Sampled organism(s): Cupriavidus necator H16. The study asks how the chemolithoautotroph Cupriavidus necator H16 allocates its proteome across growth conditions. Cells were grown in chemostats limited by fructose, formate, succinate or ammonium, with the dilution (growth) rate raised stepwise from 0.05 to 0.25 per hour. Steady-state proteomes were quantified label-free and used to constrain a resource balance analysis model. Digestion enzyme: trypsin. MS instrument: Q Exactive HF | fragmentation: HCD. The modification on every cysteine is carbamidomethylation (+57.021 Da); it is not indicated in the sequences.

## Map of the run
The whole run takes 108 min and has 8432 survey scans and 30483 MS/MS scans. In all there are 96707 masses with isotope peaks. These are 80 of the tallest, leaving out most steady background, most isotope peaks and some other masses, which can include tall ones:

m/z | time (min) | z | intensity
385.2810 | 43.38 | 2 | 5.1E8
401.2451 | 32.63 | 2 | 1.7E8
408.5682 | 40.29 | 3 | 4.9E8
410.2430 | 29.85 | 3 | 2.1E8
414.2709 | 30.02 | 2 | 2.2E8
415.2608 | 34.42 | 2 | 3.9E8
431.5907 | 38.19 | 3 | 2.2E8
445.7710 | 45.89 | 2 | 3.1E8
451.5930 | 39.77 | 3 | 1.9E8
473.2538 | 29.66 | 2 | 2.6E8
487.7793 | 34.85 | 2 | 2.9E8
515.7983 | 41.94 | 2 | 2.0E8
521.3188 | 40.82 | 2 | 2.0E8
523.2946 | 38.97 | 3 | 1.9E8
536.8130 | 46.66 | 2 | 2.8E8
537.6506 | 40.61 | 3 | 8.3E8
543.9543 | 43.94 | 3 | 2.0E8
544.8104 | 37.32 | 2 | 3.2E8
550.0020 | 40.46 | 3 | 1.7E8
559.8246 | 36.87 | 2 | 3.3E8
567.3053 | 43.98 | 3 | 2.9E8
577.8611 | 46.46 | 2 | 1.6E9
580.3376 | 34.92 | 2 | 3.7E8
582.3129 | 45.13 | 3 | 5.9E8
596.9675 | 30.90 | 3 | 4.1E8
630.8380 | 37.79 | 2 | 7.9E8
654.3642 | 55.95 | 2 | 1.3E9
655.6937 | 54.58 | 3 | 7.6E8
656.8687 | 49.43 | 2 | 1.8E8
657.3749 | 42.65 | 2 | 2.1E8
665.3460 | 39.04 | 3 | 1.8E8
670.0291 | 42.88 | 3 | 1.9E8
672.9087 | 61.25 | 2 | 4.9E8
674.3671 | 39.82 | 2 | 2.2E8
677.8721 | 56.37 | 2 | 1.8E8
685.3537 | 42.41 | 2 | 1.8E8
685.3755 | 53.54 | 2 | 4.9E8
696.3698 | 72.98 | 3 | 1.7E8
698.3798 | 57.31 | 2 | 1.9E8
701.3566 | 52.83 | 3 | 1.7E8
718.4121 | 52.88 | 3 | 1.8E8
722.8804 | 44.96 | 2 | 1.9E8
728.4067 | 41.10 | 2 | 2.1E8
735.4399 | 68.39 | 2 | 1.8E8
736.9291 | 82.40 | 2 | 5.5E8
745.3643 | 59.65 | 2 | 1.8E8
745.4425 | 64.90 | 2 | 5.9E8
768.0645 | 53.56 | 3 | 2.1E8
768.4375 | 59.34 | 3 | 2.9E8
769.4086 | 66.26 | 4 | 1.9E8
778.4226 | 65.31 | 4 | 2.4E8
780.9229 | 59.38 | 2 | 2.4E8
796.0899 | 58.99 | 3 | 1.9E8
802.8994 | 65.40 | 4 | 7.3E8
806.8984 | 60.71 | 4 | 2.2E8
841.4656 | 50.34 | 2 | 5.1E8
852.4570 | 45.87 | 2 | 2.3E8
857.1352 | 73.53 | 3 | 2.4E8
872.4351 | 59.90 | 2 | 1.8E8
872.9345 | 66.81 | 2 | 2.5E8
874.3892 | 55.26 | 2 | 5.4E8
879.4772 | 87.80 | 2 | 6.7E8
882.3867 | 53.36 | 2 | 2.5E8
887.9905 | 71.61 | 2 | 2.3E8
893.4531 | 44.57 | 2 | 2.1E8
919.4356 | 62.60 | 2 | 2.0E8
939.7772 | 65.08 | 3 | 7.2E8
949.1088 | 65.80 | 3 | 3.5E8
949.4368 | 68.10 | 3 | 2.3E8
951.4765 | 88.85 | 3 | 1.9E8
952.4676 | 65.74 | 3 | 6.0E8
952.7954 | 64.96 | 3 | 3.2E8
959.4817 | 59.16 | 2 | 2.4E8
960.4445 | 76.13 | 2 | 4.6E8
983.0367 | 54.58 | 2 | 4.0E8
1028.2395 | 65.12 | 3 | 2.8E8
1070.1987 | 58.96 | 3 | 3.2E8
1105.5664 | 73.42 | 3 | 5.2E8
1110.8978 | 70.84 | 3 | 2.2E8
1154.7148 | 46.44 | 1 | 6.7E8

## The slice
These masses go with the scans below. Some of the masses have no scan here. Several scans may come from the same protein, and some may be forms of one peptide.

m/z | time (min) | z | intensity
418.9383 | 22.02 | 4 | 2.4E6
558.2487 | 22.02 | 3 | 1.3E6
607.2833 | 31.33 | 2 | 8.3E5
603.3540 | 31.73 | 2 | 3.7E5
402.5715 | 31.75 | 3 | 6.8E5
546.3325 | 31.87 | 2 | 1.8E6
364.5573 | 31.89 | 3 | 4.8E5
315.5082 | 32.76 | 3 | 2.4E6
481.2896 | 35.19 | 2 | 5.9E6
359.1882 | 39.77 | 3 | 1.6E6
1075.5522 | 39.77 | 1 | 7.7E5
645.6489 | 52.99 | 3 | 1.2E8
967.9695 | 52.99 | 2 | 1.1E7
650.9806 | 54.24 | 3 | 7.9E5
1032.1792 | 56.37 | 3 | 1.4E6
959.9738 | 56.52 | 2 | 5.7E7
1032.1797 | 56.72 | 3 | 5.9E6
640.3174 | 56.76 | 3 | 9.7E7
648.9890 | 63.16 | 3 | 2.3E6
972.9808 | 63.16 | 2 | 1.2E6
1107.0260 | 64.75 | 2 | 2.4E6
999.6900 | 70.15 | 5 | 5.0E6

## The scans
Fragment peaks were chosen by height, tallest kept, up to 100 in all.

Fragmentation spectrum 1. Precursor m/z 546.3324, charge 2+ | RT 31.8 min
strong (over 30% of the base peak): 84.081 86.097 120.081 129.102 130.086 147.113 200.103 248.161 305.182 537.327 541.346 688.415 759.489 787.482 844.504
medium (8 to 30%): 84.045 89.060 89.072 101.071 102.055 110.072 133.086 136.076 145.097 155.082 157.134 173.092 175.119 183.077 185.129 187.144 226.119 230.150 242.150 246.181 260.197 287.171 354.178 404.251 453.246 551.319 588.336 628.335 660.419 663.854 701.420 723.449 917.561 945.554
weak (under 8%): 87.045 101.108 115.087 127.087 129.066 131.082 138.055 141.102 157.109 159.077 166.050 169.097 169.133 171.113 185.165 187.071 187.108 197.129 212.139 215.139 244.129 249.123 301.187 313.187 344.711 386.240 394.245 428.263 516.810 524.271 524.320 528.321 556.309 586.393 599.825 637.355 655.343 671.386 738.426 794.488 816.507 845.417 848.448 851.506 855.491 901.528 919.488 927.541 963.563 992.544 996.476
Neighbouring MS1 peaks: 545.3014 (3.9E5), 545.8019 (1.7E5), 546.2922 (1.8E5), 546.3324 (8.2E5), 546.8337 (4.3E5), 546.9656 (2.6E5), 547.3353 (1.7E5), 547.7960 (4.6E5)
Call: RGTILFVGTK (99%)
Source protein: Small ribosomal subunit protein uS2 (rpsB, Q0KA16)
Assigned peaks: 84.081 -> imm. K-NH3, 86.097 -> imm. L/I, 101.108 -> imm. K, 120.081 -> imm. F, 129.102 -> y1-H2O, 130.086 -> y1-NH3, 131.082 -> int GT-CO, 147.113 -> y1, 159.077 -> int GT, 187.144 -> int TI-CO, 197.129 -> int TI-H2O, 215.139 -> int TI, 230.150 -> y2-H2O, 248.161 -> y2, 287.171 -> y3-H2O, 305.182 -> y3, 344.711 -> b6²⁺, 386.240 -> y4-H2O, 394.245 -> b7²⁺, 404.251 -> y4, 428.263 -> b4, 524.320 -> b5-NH3, 537.327 -> parent-H2O²⁺, 541.346 -> b5, 551.319 -> y5, 660.419 -> a6, 671.386 -> b6-NH3, 688.415 -> b6, 759.489 -> a7, 787.482 -> b7, 816.507 -> a8, 844.504 -> b8, 917.561 -> a9, 927.541 -> b9-H2O, 945.554 -> b9

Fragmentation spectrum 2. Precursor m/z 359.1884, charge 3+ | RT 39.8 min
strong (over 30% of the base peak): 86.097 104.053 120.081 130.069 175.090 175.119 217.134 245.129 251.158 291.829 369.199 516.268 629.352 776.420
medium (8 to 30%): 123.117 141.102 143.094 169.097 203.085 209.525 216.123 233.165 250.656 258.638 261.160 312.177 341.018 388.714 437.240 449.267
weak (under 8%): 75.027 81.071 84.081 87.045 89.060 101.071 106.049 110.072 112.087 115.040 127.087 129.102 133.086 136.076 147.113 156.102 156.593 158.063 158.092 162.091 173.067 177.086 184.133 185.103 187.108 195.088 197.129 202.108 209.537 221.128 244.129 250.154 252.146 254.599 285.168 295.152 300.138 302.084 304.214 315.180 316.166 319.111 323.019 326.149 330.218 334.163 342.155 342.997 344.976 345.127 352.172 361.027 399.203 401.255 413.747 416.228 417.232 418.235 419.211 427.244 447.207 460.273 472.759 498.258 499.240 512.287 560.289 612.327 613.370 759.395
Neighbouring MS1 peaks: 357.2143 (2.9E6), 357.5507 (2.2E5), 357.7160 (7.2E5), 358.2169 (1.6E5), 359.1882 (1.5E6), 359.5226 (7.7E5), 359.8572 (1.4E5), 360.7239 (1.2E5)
Call: MAPFIFGHR (99%)
Source protein: Small ribosomal subunit protein uS2 (rpsB, Q0KA16)
Assigned peaks: 86.097 -> imm. L/I, 104.053 -> imm. M, 110.072 -> imm. H, 112.087 -> imm. R-NH3, 120.081 -> imm. F, 141.102 -> int AP-CO, 156.593 -> y2²⁺, 158.092 -> y1-NH3, 169.097 -> int AP, 175.090 -> a2, 175.119 -> y1, 185.103 -> y3²⁺, 195.088 -> int GH, 203.085 -> b2, 217.134 -> int PF-CO, 233.165 -> int FI-CO, 245.129 -> int PF, 258.638 -> y4²⁺, 261.160 -> int FI, 291.829 -> y7³⁺, 295.152 -> y2-NH3, 300.138 -> b3, 312.177 -> y2, 315.180 -> y5²⁺, 316.166 -> int APF, 342.155 -> int FGH, 352.172 -> y3-NH3, 369.199 -> y3, 388.714 -> y6²⁺, 419.211 -> a4, 437.240 -> y7²⁺, 447.207 -> b4, 472.759 -> y8²⁺, 498.258 -> y4-H2O, 499.240 -> y4-NH3, 516.268 -> y4, 560.289 -> b5, 612.327 -> y5-NH3, 629.352 -> y5, 759.395 -> y6-NH3, 776.420 -> y6

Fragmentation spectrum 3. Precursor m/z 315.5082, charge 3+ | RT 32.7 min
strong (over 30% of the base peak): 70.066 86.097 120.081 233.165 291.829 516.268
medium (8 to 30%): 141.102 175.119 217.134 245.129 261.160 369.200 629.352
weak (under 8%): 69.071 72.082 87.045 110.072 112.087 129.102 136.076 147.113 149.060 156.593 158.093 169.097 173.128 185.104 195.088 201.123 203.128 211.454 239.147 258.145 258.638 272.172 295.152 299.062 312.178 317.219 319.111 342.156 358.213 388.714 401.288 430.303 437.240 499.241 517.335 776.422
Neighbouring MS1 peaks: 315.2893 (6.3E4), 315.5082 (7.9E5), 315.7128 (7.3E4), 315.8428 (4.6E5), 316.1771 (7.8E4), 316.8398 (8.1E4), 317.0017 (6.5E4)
Against scan 2, the neutral mass is about 131.04 Da lighter. Shared peaks include scan 2's y3²⁺, y4, y4²⁺, y5, y6, y6²⁺, y7²⁺ and y7³⁺. Moved by the same mass: that scan's b3 to 169.097 (b2 here).
Call: APFIFGHR (99%)
Source protein: Small ribosomal subunit protein uS2 (rpsB, Q0KA16)
Assigned peaks: 70.066 -> imm. P, 86.097 -> imm. L/I, 110.072 -> imm. H, 112.087 -> imm. R-NH3, 120.081 -> imm. F, 141.102 -> a2, 156.593 -> y2²⁺, 158.093 -> y1-NH3, 169.097 -> b2, 175.119 -> y1, 185.104 -> y3²⁺, 195.088 -> int GH, 217.134 -> int PF-CO, 233.165 -> int FI-CO, 245.129 -> int PF, 258.638 -> y4²⁺, 261.160 -> int FI, 291.829 -> y7³⁺, 295.152 -> y2-NH3, 312.178 -> y2, 342.156 -> int FGH, 358.213 -> int PFI, 369.200 -> y3, 388.714 -> y6²⁺, 437.240 -> y7²⁺, 499.241 -> y4-NH3, 516.268 -> y4, 629.352 -> y5, 776.422 -> y6

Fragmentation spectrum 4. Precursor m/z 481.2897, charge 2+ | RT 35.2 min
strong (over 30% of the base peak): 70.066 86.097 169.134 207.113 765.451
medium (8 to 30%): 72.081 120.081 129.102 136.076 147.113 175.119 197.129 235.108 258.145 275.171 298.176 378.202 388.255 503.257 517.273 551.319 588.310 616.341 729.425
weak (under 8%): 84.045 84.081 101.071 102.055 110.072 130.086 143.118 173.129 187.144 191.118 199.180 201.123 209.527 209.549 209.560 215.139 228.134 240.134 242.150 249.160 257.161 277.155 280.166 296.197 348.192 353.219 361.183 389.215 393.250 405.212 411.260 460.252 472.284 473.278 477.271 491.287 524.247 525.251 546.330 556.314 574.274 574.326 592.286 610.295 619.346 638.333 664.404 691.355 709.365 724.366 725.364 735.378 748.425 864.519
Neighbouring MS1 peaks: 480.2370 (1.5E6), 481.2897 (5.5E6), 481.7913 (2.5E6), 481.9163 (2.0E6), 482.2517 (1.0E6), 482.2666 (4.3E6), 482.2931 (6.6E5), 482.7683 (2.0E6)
Call: PVTLYLQK (90%)
Assigned peaks: 70.066 -> imm. P, 72.081 -> imm. V, 84.045 -> imm. Q-NH3, 84.081 -> imm. K-NH3, 86.097 -> imm. L/I, 101.071 -> imm. Q, 129.102 -> y1-H2O, 130.086 -> y1-NH3, 136.076 -> imm. Y, 147.113 -> y1, 169.134 -> a2, 173.129 -> int VT-CO, 187.144 -> int TL-CO, 197.129 -> b2, 201.123 -> int VT, 215.139 -> int TL, 242.150 -> int LQ, 249.160 -> int LY-CO, 257.161 -> y2-H2O, 258.145 -> y2-NH3, 275.171 -> y2, 277.155 -> int LY, 280.166 -> b3-H2O, 298.176 -> b3, 378.202 -> int TLY, 388.255 -> y3, 393.250 -> b4-H2O, 405.212 -> int YLQ, 411.260 -> b4, 472.284 -> parent-H2O²⁺, 477.271 -> int VTLY, 491.287 -> int TLYL, 546.330 -> a5, 551.319 -> y4, 556.314 -> b5-H2O, 574.326 -> b5, 664.404 -> y5, 748.425 -> y6-NH3, 765.451 -> y6, 864.519 -> y7

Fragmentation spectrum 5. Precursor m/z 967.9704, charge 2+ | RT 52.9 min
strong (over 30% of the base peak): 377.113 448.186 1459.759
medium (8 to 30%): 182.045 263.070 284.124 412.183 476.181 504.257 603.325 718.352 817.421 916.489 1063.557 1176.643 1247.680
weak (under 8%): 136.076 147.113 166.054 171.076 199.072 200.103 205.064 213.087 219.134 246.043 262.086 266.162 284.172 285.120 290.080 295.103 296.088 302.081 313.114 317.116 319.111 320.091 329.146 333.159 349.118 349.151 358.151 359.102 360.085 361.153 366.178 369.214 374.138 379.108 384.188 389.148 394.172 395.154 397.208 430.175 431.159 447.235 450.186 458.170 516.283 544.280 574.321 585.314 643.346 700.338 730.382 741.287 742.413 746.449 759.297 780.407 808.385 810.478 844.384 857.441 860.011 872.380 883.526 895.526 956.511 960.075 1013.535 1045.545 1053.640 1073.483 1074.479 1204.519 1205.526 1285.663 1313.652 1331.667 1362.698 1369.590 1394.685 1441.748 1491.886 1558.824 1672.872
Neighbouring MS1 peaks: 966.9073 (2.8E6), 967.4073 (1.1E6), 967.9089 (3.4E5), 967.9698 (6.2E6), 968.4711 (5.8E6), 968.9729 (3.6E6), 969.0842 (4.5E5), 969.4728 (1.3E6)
Call: DM(ox)GGVPDAIFVVDVGYHK (99%)
Source protein: Small ribosomal subunit protein uS2 (rpsB, Q0KA16)
Assigned peaks: 136.076 -> imm. Y, 147.113 -> y1, 199.072 -> b2-CH4SO, 205.064 -> int M(ox)G, 213.087 -> int PD, 262.086 -> int M(ox)GG, 263.070 -> b2, 266.162 -> y2-H2O, 284.124 -> int PDA, 284.172 -> y2, 302.081 -> b3-H2O, 313.114 -> b4-CH4SO, 320.091 -> b3, 349.118 -> a4, 358.151 -> int GYH, 359.102 -> b4-H2O, 361.153 -> int M(ox)GGV, 377.113 -> b4, 397.208 -> int PDAI, 412.183 -> b5-CH4SO, 447.235 -> y3, 448.186 -> a5, 458.170 -> b5-H2O, 476.181 -> b5, 504.257 -> y4, 544.280 -> int PDAIF, 603.325 -> y5, 643.346 -> int PDAIFV, 700.338 -> y6-H2O, 718.352 -> y6, 730.382 -> y13²⁺, 741.287 -> b8-H2O, 759.297 -> b8, 808.385 -> b9-CH4SO, 817.421 -> y7, 844.384 -> a9, 872.380 -> b9, 916.489 -> y8, 1045.545 -> y9-H2O, 1063.557 -> y9, 1176.643 -> y10, 1247.680 -> y11, 1362.698 -> y12, 1441.748 -> y13-H2O, 1459.759 -> y13, 1558.824 -> y14, 1672.872 -> y16

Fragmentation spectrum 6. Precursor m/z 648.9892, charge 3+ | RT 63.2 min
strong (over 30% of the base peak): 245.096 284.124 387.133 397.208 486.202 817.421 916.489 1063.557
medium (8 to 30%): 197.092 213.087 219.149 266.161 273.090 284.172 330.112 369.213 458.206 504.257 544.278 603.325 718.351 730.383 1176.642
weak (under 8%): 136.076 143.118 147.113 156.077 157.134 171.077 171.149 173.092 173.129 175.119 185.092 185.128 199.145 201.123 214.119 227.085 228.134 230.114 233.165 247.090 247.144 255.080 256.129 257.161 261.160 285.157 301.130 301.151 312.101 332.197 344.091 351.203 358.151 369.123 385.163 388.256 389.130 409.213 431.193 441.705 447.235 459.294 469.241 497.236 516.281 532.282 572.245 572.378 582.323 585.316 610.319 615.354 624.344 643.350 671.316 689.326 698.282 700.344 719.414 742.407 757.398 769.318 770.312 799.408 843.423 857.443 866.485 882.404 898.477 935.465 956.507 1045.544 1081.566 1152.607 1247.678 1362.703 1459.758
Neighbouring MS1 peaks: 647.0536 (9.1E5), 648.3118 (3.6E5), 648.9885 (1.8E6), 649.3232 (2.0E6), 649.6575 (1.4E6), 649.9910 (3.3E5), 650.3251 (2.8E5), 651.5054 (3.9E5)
Compared with scan 5, this peptide measures about 10.02 Da heavier. Recurring here: scan 5's y7, y8, y9, y10, y11, y12, y13 and y13²⁺. Moved by the same mass: scan 5's b2 to 273.090, b3 to 330.112, b4 to 387.133, b5 to 486.202, b8 to 769.318.
Call: (+26)-DMGGVPDAIFVVDVGYHK (85%) or none of these (15%)
Source protein: Small ribosomal subunit protein uS2 (rpsB, Q0KA16)
Assigned peaks: 136.076 -> imm. Y, 147.113 -> y1, 157.134 -> int AI-CO, 171.149 -> int VV-CO, 185.092 -> int PD-CO, 185.128 -> int AI, 199.145 -> int VV, 213.087 -> int PD, 214.119 -> int GGV, 219.149 -> int FV-CO, 233.165 -> int IF-CO, 245.096 -> a2, 247.144 -> int FV, 255.080 -> b2-H2O, 261.160 -> int IF, 266.161 -> y2-H2O, 273.090 -> b2, 284.124 -> int PDA, 284.172 -> y2, 301.130 -> int YH, 312.101 -> b3-H2O, 330.112 -> b3, 332.197 -> int AIF, 358.151 -> int GYH, 369.123 -> b4-H2O, 387.133 -> b4, 397.208 -> int PDAI, 409.213 -> y7²⁺, 447.235 -> y3, 458.206 -> a5, 459.294 -> int IFVV, 486.202 -> b5, 504.257 -> y4, 532.282 -> y9²⁺, 544.278 -> int PDAIF, 603.325 -> y5, 624.344 -> y11²⁺, 698.282 -> b7, 700.344 -> y6-H2O, 718.351 -> y6, 730.383 -> y13²⁺, 769.318 -> b8, 799.408 -> y7-H2O, 817.421 -> y7, 882.404 -> b9, 898.477 -> y8-H2O, 916.489 -> y8, 1045.544 -> y9-H2O, 1063.557 -> y9, 1176.642 -> y10, 1247.678 -> y11, 1362.703 -> y12, 1459.758 -> y13

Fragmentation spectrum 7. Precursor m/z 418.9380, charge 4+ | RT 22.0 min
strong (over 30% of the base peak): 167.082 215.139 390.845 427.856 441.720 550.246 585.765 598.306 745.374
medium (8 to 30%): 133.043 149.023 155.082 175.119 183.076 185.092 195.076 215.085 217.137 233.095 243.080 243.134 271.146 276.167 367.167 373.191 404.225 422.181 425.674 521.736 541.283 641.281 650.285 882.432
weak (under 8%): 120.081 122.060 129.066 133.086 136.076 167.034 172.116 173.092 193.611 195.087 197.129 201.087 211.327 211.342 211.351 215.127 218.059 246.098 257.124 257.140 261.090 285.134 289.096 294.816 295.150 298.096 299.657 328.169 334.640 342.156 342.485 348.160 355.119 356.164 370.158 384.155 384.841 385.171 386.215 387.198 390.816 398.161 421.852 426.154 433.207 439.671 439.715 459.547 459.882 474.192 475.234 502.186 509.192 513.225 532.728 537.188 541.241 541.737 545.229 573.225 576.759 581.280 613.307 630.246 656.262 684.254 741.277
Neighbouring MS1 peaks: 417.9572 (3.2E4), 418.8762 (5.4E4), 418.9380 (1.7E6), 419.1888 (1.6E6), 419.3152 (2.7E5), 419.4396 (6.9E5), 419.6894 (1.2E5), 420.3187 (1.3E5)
Call: EMLEAGCHFGHQTR (99%)
Source protein: Small ribosomal subunit protein uS2 (rpsB, Q0KA16)
Assigned peaks: 120.081 -> imm. F, 129.066 -> int AG, 133.043 -> imm. C(cam), 173.092 -> int EA-CO, 175.119 -> y1, 183.076 -> int EA-H2O, 193.611 -> y3-H2O²⁺, 195.087 -> int GH, 201.087 -> int EA, 215.139 -> int LE-CO, 218.059 -> int GC, 233.095 -> a2, 243.080 -> b2-H2O, 243.134 -> int LE, 257.140 -> int HF-CO, 261.090 -> b2, 271.146 -> y4²⁺, 276.167 -> y2, 285.134 -> int HF, 289.096 -> int AGC, 294.816 -> y7³⁺, 295.150 -> y7³⁺ 13C, 298.096 -> int CH, 299.657 -> y5²⁺, 342.156 -> int HFG, 348.160 -> y8³⁺, 355.119 -> int GCH, 356.164 -> b3-H2O, 367.167 -> y9³⁺, 373.191 -> y6²⁺, 386.215 -> y3-H2O, 387.198 -> y3-NH3, 390.845 -> y10³⁺, 404.225 -> y3, 426.154 -> int AGCH, 433.207 -> y7-NH3²⁺, 441.720 -> y7²⁺, 502.186 -> int GCHF, 513.225 -> y8-NH3²⁺, 521.736 -> y8²⁺, 541.241 -> y9-H2O²⁺, 541.283 -> y4, 541.737 -> y9-NH3²⁺, 550.246 -> y9²⁺, 576.759 -> y10-H2O²⁺, 581.280 -> y5-NH3, 585.765 -> y10²⁺, 598.306 -> y5, 641.281 -> y11-H2O²⁺, 650.285 -> y11²⁺, 745.374 -> y6, 882.432 -> y7

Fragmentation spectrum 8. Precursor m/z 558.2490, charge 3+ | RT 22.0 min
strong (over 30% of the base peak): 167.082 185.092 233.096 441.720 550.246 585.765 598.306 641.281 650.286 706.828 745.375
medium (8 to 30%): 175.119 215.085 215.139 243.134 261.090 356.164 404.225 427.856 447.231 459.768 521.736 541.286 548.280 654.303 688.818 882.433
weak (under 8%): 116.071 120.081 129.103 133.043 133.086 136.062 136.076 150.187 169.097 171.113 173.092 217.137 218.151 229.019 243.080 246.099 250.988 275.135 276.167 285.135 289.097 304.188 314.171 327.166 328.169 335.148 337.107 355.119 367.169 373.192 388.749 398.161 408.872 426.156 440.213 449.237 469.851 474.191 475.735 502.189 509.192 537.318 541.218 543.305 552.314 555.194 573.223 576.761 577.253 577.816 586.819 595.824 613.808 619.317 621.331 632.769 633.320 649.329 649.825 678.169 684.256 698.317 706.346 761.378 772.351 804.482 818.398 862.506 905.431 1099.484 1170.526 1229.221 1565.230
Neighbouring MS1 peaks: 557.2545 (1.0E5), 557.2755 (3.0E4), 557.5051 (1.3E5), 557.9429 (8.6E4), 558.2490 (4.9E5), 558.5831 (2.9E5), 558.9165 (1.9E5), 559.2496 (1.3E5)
Same neutral mass as scan 7, at another charge and at about the same time. Shared peaks include scan 7's y6, y6²⁺, y7, y7²⁺, y8²⁺, y9²⁺, y10²⁺ and y11²⁺.
Call: EMLEAGCHFGHQTR (99%)
Source protein: Small ribosomal subunit protein uS2 (rpsB, Q0KA16)
Assigned peaks: 120.081 -> imm. F, 133.043 -> imm. C(cam), 175.119 -> y1, 215.139 -> int LE-CO, 233.096 -> a2, 243.080 -> b2-H2O, 243.134 -> int LE, 261.090 -> b2, 276.167 -> y2, 285.135 -> int HF, 289.097 -> int AGC, 314.171 -> int LEA, 355.119 -> int GCH, 356.164 -> b3-H2O, 373.192 -> y6²⁺, 404.225 -> y3, 426.156 -> int AGCH, 441.720 -> y7²⁺, 502.189 -> int GCHF, 521.736 -> y8²⁺, 541.286 -> y4, 550.246 -> y9²⁺, 576.761 -> y10-H2O²⁺, 577.253 -> y10-NH3²⁺, 585.765 -> y10²⁺, 598.306 -> y5, 641.281 -> y11-H2O²⁺, 650.286 -> y11²⁺, 698.317 -> y12-NH3²⁺, 706.828 -> y12²⁺, 745.375 -> y6, 772.351 -> y13²⁺, 882.433 -> y7, 1099.484 -> y9, 1170.526 -> y10
Probably co-isolated: M(ox)GHAGALISGGADTAQAK [z=3] - 218.151 -> y2, 541.218 -> b6, 633.320 -> y6, 654.303 -> b7, 761.378 -> y8, 818.398 -> y9, 905.431 -> y10

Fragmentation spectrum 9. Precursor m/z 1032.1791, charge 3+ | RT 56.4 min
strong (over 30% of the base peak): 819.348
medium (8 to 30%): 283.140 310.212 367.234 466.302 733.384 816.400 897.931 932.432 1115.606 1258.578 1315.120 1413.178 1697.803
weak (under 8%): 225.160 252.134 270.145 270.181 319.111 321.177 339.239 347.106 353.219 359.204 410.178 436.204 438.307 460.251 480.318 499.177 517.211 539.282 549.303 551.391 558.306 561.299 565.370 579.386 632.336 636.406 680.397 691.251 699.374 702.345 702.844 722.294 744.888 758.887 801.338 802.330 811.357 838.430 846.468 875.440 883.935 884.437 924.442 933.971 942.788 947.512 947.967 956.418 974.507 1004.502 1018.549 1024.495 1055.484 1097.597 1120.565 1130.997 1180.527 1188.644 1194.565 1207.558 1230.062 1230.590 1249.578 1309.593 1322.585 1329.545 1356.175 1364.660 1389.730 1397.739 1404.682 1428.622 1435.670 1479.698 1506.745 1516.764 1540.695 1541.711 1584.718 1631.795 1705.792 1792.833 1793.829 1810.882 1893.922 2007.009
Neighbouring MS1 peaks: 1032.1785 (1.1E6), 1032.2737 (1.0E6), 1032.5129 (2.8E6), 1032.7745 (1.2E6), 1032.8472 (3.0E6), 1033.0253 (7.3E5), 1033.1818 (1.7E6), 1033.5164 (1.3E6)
Call: LGVPVIGVVDTN(deam)HSPEGIDYVIPGNDDSSK (90%)
Source protein: Small ribosomal subunit protein uS2 (rpsB, Q0KA16)
Assigned peaks: 270.181 -> b3, 310.212 -> int PVI, 321.177 -> y3, 339.239 -> a4, 353.219 -> int GVPV, 367.234 -> b4, 410.178 -> y8²⁺, 436.204 -> y4, 438.307 -> a5, 466.302 -> b5, 499.177 -> int PGNDD, 551.391 -> a6, 565.370 -> int PVIGVV, 579.386 -> b6, 636.406 -> b7, 722.294 -> y7, 801.338 -> y8-H2O, 819.348 -> y8, 932.432 -> y9, 1130.997 -> y21²⁺, 1180.527 -> y22²⁺, 1194.565 -> y11, 1230.062 -> y23²⁺, 1249.578 -> y24-H2O²⁺, 1258.578 -> y24²⁺, 1309.593 -> y12, 1315.120 -> y25²⁺, 1364.660 -> y26²⁺, 1389.730 -> b14, 1413.178 -> y27²⁺, 1479.698 -> y14, 1705.792 -> y16, 1792.833 -> y17, 1793.829 -> y17 13C

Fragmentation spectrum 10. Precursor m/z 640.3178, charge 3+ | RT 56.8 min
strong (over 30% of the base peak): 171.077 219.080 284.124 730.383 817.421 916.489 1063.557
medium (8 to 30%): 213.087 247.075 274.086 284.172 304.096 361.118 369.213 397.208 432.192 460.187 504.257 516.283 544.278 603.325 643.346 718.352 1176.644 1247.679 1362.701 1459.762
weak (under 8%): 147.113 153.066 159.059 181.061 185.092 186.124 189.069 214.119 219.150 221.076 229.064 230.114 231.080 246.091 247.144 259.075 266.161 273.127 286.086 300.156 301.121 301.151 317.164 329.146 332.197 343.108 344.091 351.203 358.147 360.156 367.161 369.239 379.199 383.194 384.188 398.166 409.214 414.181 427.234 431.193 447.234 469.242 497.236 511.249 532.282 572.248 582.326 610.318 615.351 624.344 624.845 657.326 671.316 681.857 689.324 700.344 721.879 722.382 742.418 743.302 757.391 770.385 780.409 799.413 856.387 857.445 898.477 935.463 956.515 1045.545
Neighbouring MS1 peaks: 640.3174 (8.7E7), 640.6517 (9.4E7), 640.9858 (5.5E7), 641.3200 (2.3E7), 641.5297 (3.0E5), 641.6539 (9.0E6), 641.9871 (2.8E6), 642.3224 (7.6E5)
Compared with scan 5, this peptide measures about 15.99 Da lighter. Recurring here: that scan's y7, y8, y9, y10, y11, y12, y13 and y13²⁺. Moved by the same mass: scan 5's b2 to 247.075, b3 to 304.096, b4 to 361.118, b5 to 460.187, b8 to 743.302.
Call: DMGGVPDAIFVVDVGYHK (99%)
Source protein: Small ribosomal subunit protein uS2 (rpsB, Q0KA16)
Assigned peaks: 147.113 -> y1, 185.092 -> int PD-CO, 189.069 -> int MG, 213.087 -> int PD, 214.119 -> int GGV, 219.080 -> a2, 219.150 -> int FV-CO, 229.064 -> b2-H2O, 246.091 -> int MGG, 247.075 -> b2, 247.144 -> int FV, 266.161 -> y2-H2O, 284.124 -> int PDA, 284.172 -> y2, 286.086 -> b3-H2O, 300.156 -> int DAI, 304.096 -> b3, 332.197 -> int AIF, 343.108 -> b4-H2O, 361.118 -> b4, 383.194 -> int VPDA, 397.208 -> int PDAI, 409.214 -> y7²⁺, 432.192 -> a5, 447.234 -> y3, 460.187 -> b5, 504.257 -> y4, 532.282 -> y9²⁺, 544.278 -> int PDAIF, 603.325 -> y5, 624.344 -> y11²⁺, 643.346 -> int PDAIFV, 681.857 -> y12²⁺, 700.344 -> y6-H2O, 718.352 -> y6, 730.383 -> y13²⁺, 743.302 -> b8, 799.413 -> y7-H2O, 817.421 -> y7, 856.387 -> b9, 898.477 -> y8-H2O, 916.489 -> y8, 1045.545 -> y9-H2O, 1063.557 -> y9, 1176.644 -> y10, 1247.679 -> y11, 1362.701 -> y12, 1459.762 -> y13

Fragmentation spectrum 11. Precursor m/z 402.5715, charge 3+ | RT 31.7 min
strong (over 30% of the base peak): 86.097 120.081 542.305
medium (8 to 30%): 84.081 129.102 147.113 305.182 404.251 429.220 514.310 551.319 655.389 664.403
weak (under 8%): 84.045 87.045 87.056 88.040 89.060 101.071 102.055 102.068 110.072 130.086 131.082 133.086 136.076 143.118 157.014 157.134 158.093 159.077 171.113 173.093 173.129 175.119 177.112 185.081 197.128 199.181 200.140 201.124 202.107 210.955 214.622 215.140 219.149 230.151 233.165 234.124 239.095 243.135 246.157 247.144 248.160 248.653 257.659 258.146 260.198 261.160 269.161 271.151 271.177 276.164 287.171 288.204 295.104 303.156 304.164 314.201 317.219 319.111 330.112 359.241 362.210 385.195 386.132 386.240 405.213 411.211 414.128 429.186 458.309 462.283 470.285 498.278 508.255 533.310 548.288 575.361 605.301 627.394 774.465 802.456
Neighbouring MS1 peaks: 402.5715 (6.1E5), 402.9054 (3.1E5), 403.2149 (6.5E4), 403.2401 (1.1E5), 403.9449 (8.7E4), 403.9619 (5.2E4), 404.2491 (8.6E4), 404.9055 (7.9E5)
Against scan 1, this peptide measures about 114.04 Da heavier. Shared peaks include scan 1's y1, y2, y3, y4 and y5. Shifted by that mass: scan 1's b4 to 542.305 (b5 here), b5 to 655.389 (b6 here), b6 to 802.456 (b7 here).
Call: NRGTILFVGTK (99%)
Source protein: Small ribosomal subunit protein uS2 (rpsB, Q0KA16)
Assigned peaks: 84.081 -> imm. K-NH3, 86.097 -> imm. L/I, 87.056 -> a1, 120.081 -> imm. F, 129.102 -> y1-H2O, 130.086 -> y1-NH3, 131.082 -> int GT-CO, 147.113 -> y1, 159.077 -> int GT, 197.128 -> int TI-H2O, 215.140 -> int TI, 219.149 -> int FV-CO, 230.151 -> y2-H2O, 233.165 -> int LF-CO, 247.144 -> int FV, 248.160 -> y2, 258.146 -> int VGT, 261.160 -> int LF, 271.151 -> b2, 276.164 -> y5²⁺, 287.171 -> y3-H2O, 304.164 -> int FVG, 305.182 -> y3, 386.240 -> y4-H2O, 404.251 -> y4, 405.213 -> int FVGT, 411.211 -> b4-H2O, 429.220 -> b4, 514.310 -> a5, 533.310 -> y5-H2O, 542.305 -> b5, 551.319 -> y5, 627.394 -> a6, 655.389 -> b6, 664.403 -> y6, 774.465 -> a7, 802.456 -> b7

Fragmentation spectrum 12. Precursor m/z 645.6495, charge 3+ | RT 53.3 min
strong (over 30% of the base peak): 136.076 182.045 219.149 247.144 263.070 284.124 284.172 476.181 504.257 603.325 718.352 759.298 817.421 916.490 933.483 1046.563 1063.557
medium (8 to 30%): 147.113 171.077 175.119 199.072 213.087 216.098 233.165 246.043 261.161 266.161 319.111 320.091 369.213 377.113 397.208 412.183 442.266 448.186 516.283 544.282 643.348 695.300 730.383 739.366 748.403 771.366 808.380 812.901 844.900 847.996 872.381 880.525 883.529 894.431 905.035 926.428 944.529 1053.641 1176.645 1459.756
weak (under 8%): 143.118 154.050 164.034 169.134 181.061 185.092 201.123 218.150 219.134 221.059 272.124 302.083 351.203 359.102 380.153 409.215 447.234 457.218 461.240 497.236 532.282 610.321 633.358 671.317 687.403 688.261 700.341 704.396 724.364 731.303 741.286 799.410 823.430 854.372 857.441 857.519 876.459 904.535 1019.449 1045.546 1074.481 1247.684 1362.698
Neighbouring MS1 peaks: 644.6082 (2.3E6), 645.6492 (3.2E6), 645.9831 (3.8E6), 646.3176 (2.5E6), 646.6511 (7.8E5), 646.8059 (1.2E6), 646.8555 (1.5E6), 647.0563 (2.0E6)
Same neutral mass as scan 5, at another charge and at about the same time. Shared peaks include scan 5's y7, y8, y9, y10, y11, y12, y13 and y13²⁺.
Call: DM(ox)GGVPDAIFVVDVGYHK (99%)
Source protein: Small ribosomal subunit protein uS2 (rpsB, Q0KA16)
Assigned peaks: 136.076 -> imm. Y, 147.113 -> y1, 185.092 -> int PD-CO, 199.072 -> b2-CH4SO, 213.087 -> int PD, 219.149 -> int FV-CO, 233.165 -> int IF-CO, 247.144 -> int FV, 261.161 -> int IF, 263.070 -> b2, 266.161 -> y2-H2O, 272.124 -> int DVG, 284.124 -> int PDA, 284.172 -> y2, 302.083 -> b3-H2O, 320.091 -> b3, 359.102 -> b4-H2O, 377.113 -> b4, 397.208 -> int PDAI, 409.215 -> y7²⁺, 412.183 -> b5-CH4SO, 447.234 -> y3, 448.186 -> a5, 457.218 -> int VGYH, 461.240 -> int FVVD, 476.181 -> b5, 504.257 -> y4, 532.282 -> y9²⁺, 603.325 -> y5, 643.348 -> int PDAIFV, 688.261 -> b7, 695.300 -> b8-CH4SO, 700.341 -> y6-H2O, 718.352 -> y6, 730.383 -> y13²⁺, 731.303 -> a8, 741.286 -> b8-H2O, 759.298 -> b8, 799.410 -> y7-H2O, 808.380 -> b9-CH4SO, 817.421 -> y7, 854.372 -> b9-H2O, 872.381 -> b9, 916.490 -> y8, 1019.449 -> b10, 1045.546 -> y9-H2O, 1063.557 -> y9, 1176.645 -> y10, 1247.684 -> y11, 1362.698 -> y12, 1459.756 -> y13

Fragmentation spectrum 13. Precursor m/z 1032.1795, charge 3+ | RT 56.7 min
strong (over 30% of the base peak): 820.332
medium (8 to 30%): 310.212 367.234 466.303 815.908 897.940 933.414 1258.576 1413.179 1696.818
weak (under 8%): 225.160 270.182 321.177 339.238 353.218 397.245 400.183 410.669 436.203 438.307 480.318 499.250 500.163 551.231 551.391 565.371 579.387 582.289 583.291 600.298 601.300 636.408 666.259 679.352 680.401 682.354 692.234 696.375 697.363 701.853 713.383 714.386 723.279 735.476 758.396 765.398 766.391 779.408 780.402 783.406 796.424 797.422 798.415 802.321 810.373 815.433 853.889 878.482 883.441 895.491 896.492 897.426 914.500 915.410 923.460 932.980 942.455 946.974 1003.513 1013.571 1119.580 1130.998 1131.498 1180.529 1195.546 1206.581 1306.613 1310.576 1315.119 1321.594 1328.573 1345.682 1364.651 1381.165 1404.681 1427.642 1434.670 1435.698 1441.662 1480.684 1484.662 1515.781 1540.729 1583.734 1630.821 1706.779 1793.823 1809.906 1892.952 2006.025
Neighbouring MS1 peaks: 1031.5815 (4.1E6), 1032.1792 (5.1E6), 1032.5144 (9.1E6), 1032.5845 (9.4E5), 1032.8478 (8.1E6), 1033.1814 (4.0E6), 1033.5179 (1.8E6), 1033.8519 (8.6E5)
Same precursor as scan 9 and at about the same time. A modification may sit on another residue here, which would move the fragments between the two sites. The peaks in common include that scan's y3, y4, y21²⁺, y22²⁺, y24²⁺, y25²⁺, y26²⁺ and y27²⁺.
Call: LGVPVIGVVDTNHSPEGIDYVIPGN(deam)DDSSK (99%)
Source protein: Small ribosomal subunit protein uS2 (rpsB, Q0KA16)
Assigned peaks: 270.182 -> b3, 310.212 -> int PVI, 321.177 -> y3, 339.238 -> a4, 353.218 -> int GVPV, 367.234 -> b4, 410.669 -> y8²⁺, 436.203 -> y4, 438.307 -> a5, 466.303 -> b5, 500.163 -> int PGN(deam)DD, 551.231 -> y5, 551.391 -> a6, 565.371 -> int PVIGVV, 579.387 -> b6, 636.408 -> b7, 666.259 -> y6, 723.279 -> y7, 735.476 -> b8, 802.321 -> y8-H2O, 820.332 -> y8, 853.889 -> y16²⁺, 915.410 -> y9-H2O, 933.414 -> y9, 942.455 -> y27³⁺, 1130.998 -> y21²⁺, 1131.498 -> y21²⁺ 13C, 1180.529 -> y22²⁺, 1195.546 -> y11, 1258.576 -> y24²⁺, 1306.613 -> y25-NH3²⁺, 1310.576 -> y12, 1315.119 -> y25²⁺, 1364.651 -> y26²⁺, 1413.179 -> y27²⁺, 1480.684 -> y14, 1706.779 -> y16, 1793.823 -> y17

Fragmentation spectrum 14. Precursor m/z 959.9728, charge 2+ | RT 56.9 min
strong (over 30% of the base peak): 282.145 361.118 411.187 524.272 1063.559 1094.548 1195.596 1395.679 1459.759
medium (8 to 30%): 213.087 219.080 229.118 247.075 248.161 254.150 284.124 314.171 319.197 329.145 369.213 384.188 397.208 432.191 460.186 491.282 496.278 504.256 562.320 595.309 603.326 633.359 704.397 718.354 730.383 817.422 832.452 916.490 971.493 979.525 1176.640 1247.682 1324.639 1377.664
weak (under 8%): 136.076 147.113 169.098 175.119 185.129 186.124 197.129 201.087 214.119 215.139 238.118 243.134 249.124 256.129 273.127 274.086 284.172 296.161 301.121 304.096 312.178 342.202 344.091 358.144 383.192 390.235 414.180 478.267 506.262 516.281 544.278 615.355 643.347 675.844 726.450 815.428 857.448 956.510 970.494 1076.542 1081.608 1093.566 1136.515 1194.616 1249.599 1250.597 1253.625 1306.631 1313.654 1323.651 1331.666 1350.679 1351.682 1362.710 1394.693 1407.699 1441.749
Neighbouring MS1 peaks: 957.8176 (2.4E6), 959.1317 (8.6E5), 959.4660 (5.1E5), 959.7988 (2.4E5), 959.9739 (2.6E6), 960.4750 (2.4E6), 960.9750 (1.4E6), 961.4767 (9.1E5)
Same neutral mass as scan 10, at another charge and at about the same time. Recurring here: scan 10's y7, y8, y9, y10, y11, y12, y13 and y13²⁺.
Call: DMGGVPDAIFVVDVGYHK (99%)
Source protein: Small ribosomal subunit protein uS2 (rpsB, Q0KA16)
Assigned peaks: 136.076 -> imm. Y, 147.113 -> y1, 214.119 -> int GGV, 219.080 -> a2, 247.075 -> b2, 254.150 -> int GVP, 284.124 -> int PDA, 284.172 -> y2, 304.096 -> b3, 314.171 -> int VVD, 361.118 -> b4, 383.192 -> int VPDA, 397.208 -> int PDAI, 432.191 -> a5, 460.186 -> b5, 504.256 -> y4, 544.278 -> int PDAIF, 603.326 -> y5, 643.347 -> int PDAIFV, 718.354 -> y6, 730.383 -> y13²⁺, 817.422 -> y7, 916.490 -> y8, 1063.559 -> y9, 1176.640 -> y10, 1247.682 -> y11, 1362.710 -> y12, 1441.749 -> y13-H2O, 1459.759 -> y13

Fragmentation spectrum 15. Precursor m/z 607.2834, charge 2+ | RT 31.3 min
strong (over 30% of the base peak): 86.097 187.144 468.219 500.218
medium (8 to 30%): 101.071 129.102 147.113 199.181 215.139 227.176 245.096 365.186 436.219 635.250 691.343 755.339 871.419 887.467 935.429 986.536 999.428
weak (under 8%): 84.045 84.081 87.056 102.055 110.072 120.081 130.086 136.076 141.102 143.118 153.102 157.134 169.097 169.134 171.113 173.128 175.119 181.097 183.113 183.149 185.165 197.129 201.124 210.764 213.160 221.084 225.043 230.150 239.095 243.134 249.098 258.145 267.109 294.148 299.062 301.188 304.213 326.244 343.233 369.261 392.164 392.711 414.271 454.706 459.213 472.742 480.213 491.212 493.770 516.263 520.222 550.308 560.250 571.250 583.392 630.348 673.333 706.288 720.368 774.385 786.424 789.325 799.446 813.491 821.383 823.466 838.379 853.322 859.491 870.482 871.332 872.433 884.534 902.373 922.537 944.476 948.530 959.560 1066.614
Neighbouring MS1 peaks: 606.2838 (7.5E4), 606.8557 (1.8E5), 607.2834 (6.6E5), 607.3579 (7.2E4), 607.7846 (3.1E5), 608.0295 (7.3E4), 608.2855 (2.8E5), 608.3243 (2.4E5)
Call: TLPM(ox)FQDAM(ox)K (99%)
Source protein: Small ribosomal subunit protein uS2 (rpsB, Q0KA16)
Assigned peaks: 84.045 -> imm. Q-NH3, 84.081 -> imm. K-NH3, 86.097 -> imm. L/I, 101.071 -> imm. Q, 120.081 -> imm. F, 129.102 -> y1-H2O, 130.086 -> y1-NH3, 147.113 -> y1, 187.144 -> a2, 197.129 -> b2-H2O, 215.139 -> b2, 230.150 -> y2-CH4SO, 245.096 -> int PM(ox), 294.148 -> y2, 301.188 -> y3-CH4SO, 365.186 -> y3, 392.164 -> int PM(ox)F, 468.219 -> y8-CH4SO²⁺, 480.213 -> y4, 491.212 -> y8-H2O²⁺, 500.218 -> y8²⁺, 520.222 -> int PM(ox)FQ, 635.250 -> int PM(ox)FQD, 691.343 -> y6-CH4SO, 706.288 -> int PM(ox)FQDA, 755.339 -> y6, 838.379 -> y7-CH4SO, 902.373 -> y7, 935.429 -> y8-CH4SO, 999.428 -> y8

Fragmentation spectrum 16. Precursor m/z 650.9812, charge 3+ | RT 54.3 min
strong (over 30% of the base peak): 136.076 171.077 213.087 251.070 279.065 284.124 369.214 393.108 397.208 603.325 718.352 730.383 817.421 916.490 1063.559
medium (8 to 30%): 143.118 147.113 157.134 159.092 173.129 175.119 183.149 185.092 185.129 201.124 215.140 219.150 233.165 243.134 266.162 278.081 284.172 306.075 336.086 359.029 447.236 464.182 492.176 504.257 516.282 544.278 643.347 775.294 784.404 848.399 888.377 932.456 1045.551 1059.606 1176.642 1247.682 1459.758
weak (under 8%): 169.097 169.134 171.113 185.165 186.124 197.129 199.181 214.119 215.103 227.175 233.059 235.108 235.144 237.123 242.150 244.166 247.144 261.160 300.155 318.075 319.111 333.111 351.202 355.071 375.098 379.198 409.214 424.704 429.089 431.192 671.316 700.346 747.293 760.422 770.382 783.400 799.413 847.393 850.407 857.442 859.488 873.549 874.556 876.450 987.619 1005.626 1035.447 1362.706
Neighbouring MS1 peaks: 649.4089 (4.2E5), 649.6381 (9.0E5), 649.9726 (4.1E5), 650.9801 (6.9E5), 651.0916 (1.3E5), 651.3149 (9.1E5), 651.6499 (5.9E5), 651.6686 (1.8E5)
Against scan 10, the neutral mass is about 31.99 Da heavier. Shared peaks include scan 10's y7²⁺, y8, y9, y10, y11, y12, y13 and y13²⁺. Moved by the same mass: that scan's b2 to 279.065, b3 to 336.086, b4 to 393.108, b5 to 492.176, b8 to 775.294.
Call: DM(diox)GGVPDAIFVVDVGYHK (90%)
Source protein: Small ribosomal subunit protein uS2 (rpsB, Q0KA16)
Assigned peaks: 136.076 -> imm. Y, 147.113 -> y1, 157.134 -> int AI-CO, 169.134 -> int VP-CO, 185.092 -> int PD-CO, 185.129 -> int AI, 197.129 -> int VP, 213.087 -> int PD, 214.119 -> int GGV, 215.103 -> int VD, 219.150 -> int FV-CO, 233.165 -> int IF-CO, 247.144 -> int FV, 251.070 -> a2, 261.160 -> int IF, 266.162 -> y2-H2O, 278.081 -> int M(diox)GG, 279.065 -> b2, 284.124 -> int PDA, 284.172 -> y2, 300.155 -> int DAI, 318.075 -> b3-H2O, 336.086 -> b3, 375.098 -> b4-H2O, 393.108 -> b4, 397.208 -> int PDAI, 409.214 -> y7²⁺, 447.236 -> y3, 464.182 -> a5, 492.176 -> b5, 504.257 -> y4, 544.278 -> int PDAIF, 603.325 -> y5, 643.347 -> int PDAIFV, 700.346 -> y6-H2O, 718.352 -> y6, 730.383 -> y13²⁺, 747.293 -> a8, 775.294 -> b8, 799.413 -> y7-H2O, 817.421 -> y7, 888.377 -> b9, 916.490 -> y8, 1035.447 -> b10, 1045.551 -> y9-H2O, 1063.559 -> y9, 1176.642 -> y10, 1247.682 -> y11, 1362.706 -> y12, 1459.758 -> y13

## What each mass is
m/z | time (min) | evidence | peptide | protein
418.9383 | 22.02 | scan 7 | EMLEAGCHFGHQTR | rpsB
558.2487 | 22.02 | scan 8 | EMLEAGCHFGHQTR | rpsB
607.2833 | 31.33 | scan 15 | TLPM(ox)FQDAM(ox)K | rpsB
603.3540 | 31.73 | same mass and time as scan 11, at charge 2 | NRGTILFVGTK | rpsB
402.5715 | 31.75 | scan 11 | NRGTILFVGTK | rpsB
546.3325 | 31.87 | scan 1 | RGTILFVGTK | rpsB
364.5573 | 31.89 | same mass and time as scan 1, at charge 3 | RGTILFVGTK | rpsB
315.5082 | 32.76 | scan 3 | APFIFGHR | rpsB
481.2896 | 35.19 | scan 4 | PVTLYLQK | -
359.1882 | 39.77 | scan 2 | MAPFIFGHR | rpsB
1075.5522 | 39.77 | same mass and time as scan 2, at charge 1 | MAPFIFGHR | rpsB
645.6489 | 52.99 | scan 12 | DM(ox)GGVPDAIFVVDVGYHK | rpsB
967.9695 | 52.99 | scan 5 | DM(ox)GGVPDAIFVVDVGYHK | rpsB
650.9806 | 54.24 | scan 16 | DM(diox)GGVPDAIFVVDVGYHK | rpsB
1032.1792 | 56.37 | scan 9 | LGVPVIGVVDTN(deam)HSPEGIDYVIPGNDDSSK | rpsB
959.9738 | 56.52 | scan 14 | DMGGVPDAIFVVDVGYHK | rpsB
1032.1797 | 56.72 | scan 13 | LGVPVIGVVDTNHSPEGIDYVIPGN(deam)DDSSK | rpsB
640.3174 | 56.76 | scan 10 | DMGGVPDAIFVVDVGYHK | rpsB
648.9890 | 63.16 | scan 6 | (+26)-DMGGVPDAIFVVDVGYHK | rpsB
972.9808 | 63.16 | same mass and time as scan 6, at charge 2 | (+26)-DMGGVPDAIFVVDVGYHK | rpsB
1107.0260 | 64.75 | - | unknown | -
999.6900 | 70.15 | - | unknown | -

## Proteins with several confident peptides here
- Scans 1, 2, 3, 5, 6, 7, 8, 9, 10, 11, 12, 13, 14, 15 and 16: 8 peptides of Small ribosomal subunit protein uS2 (rpsB, Q0KA16). These scans cover residues 7-20, 26-34, 45-54, 62-72, 152-169 and 178-207 of its 248 residues.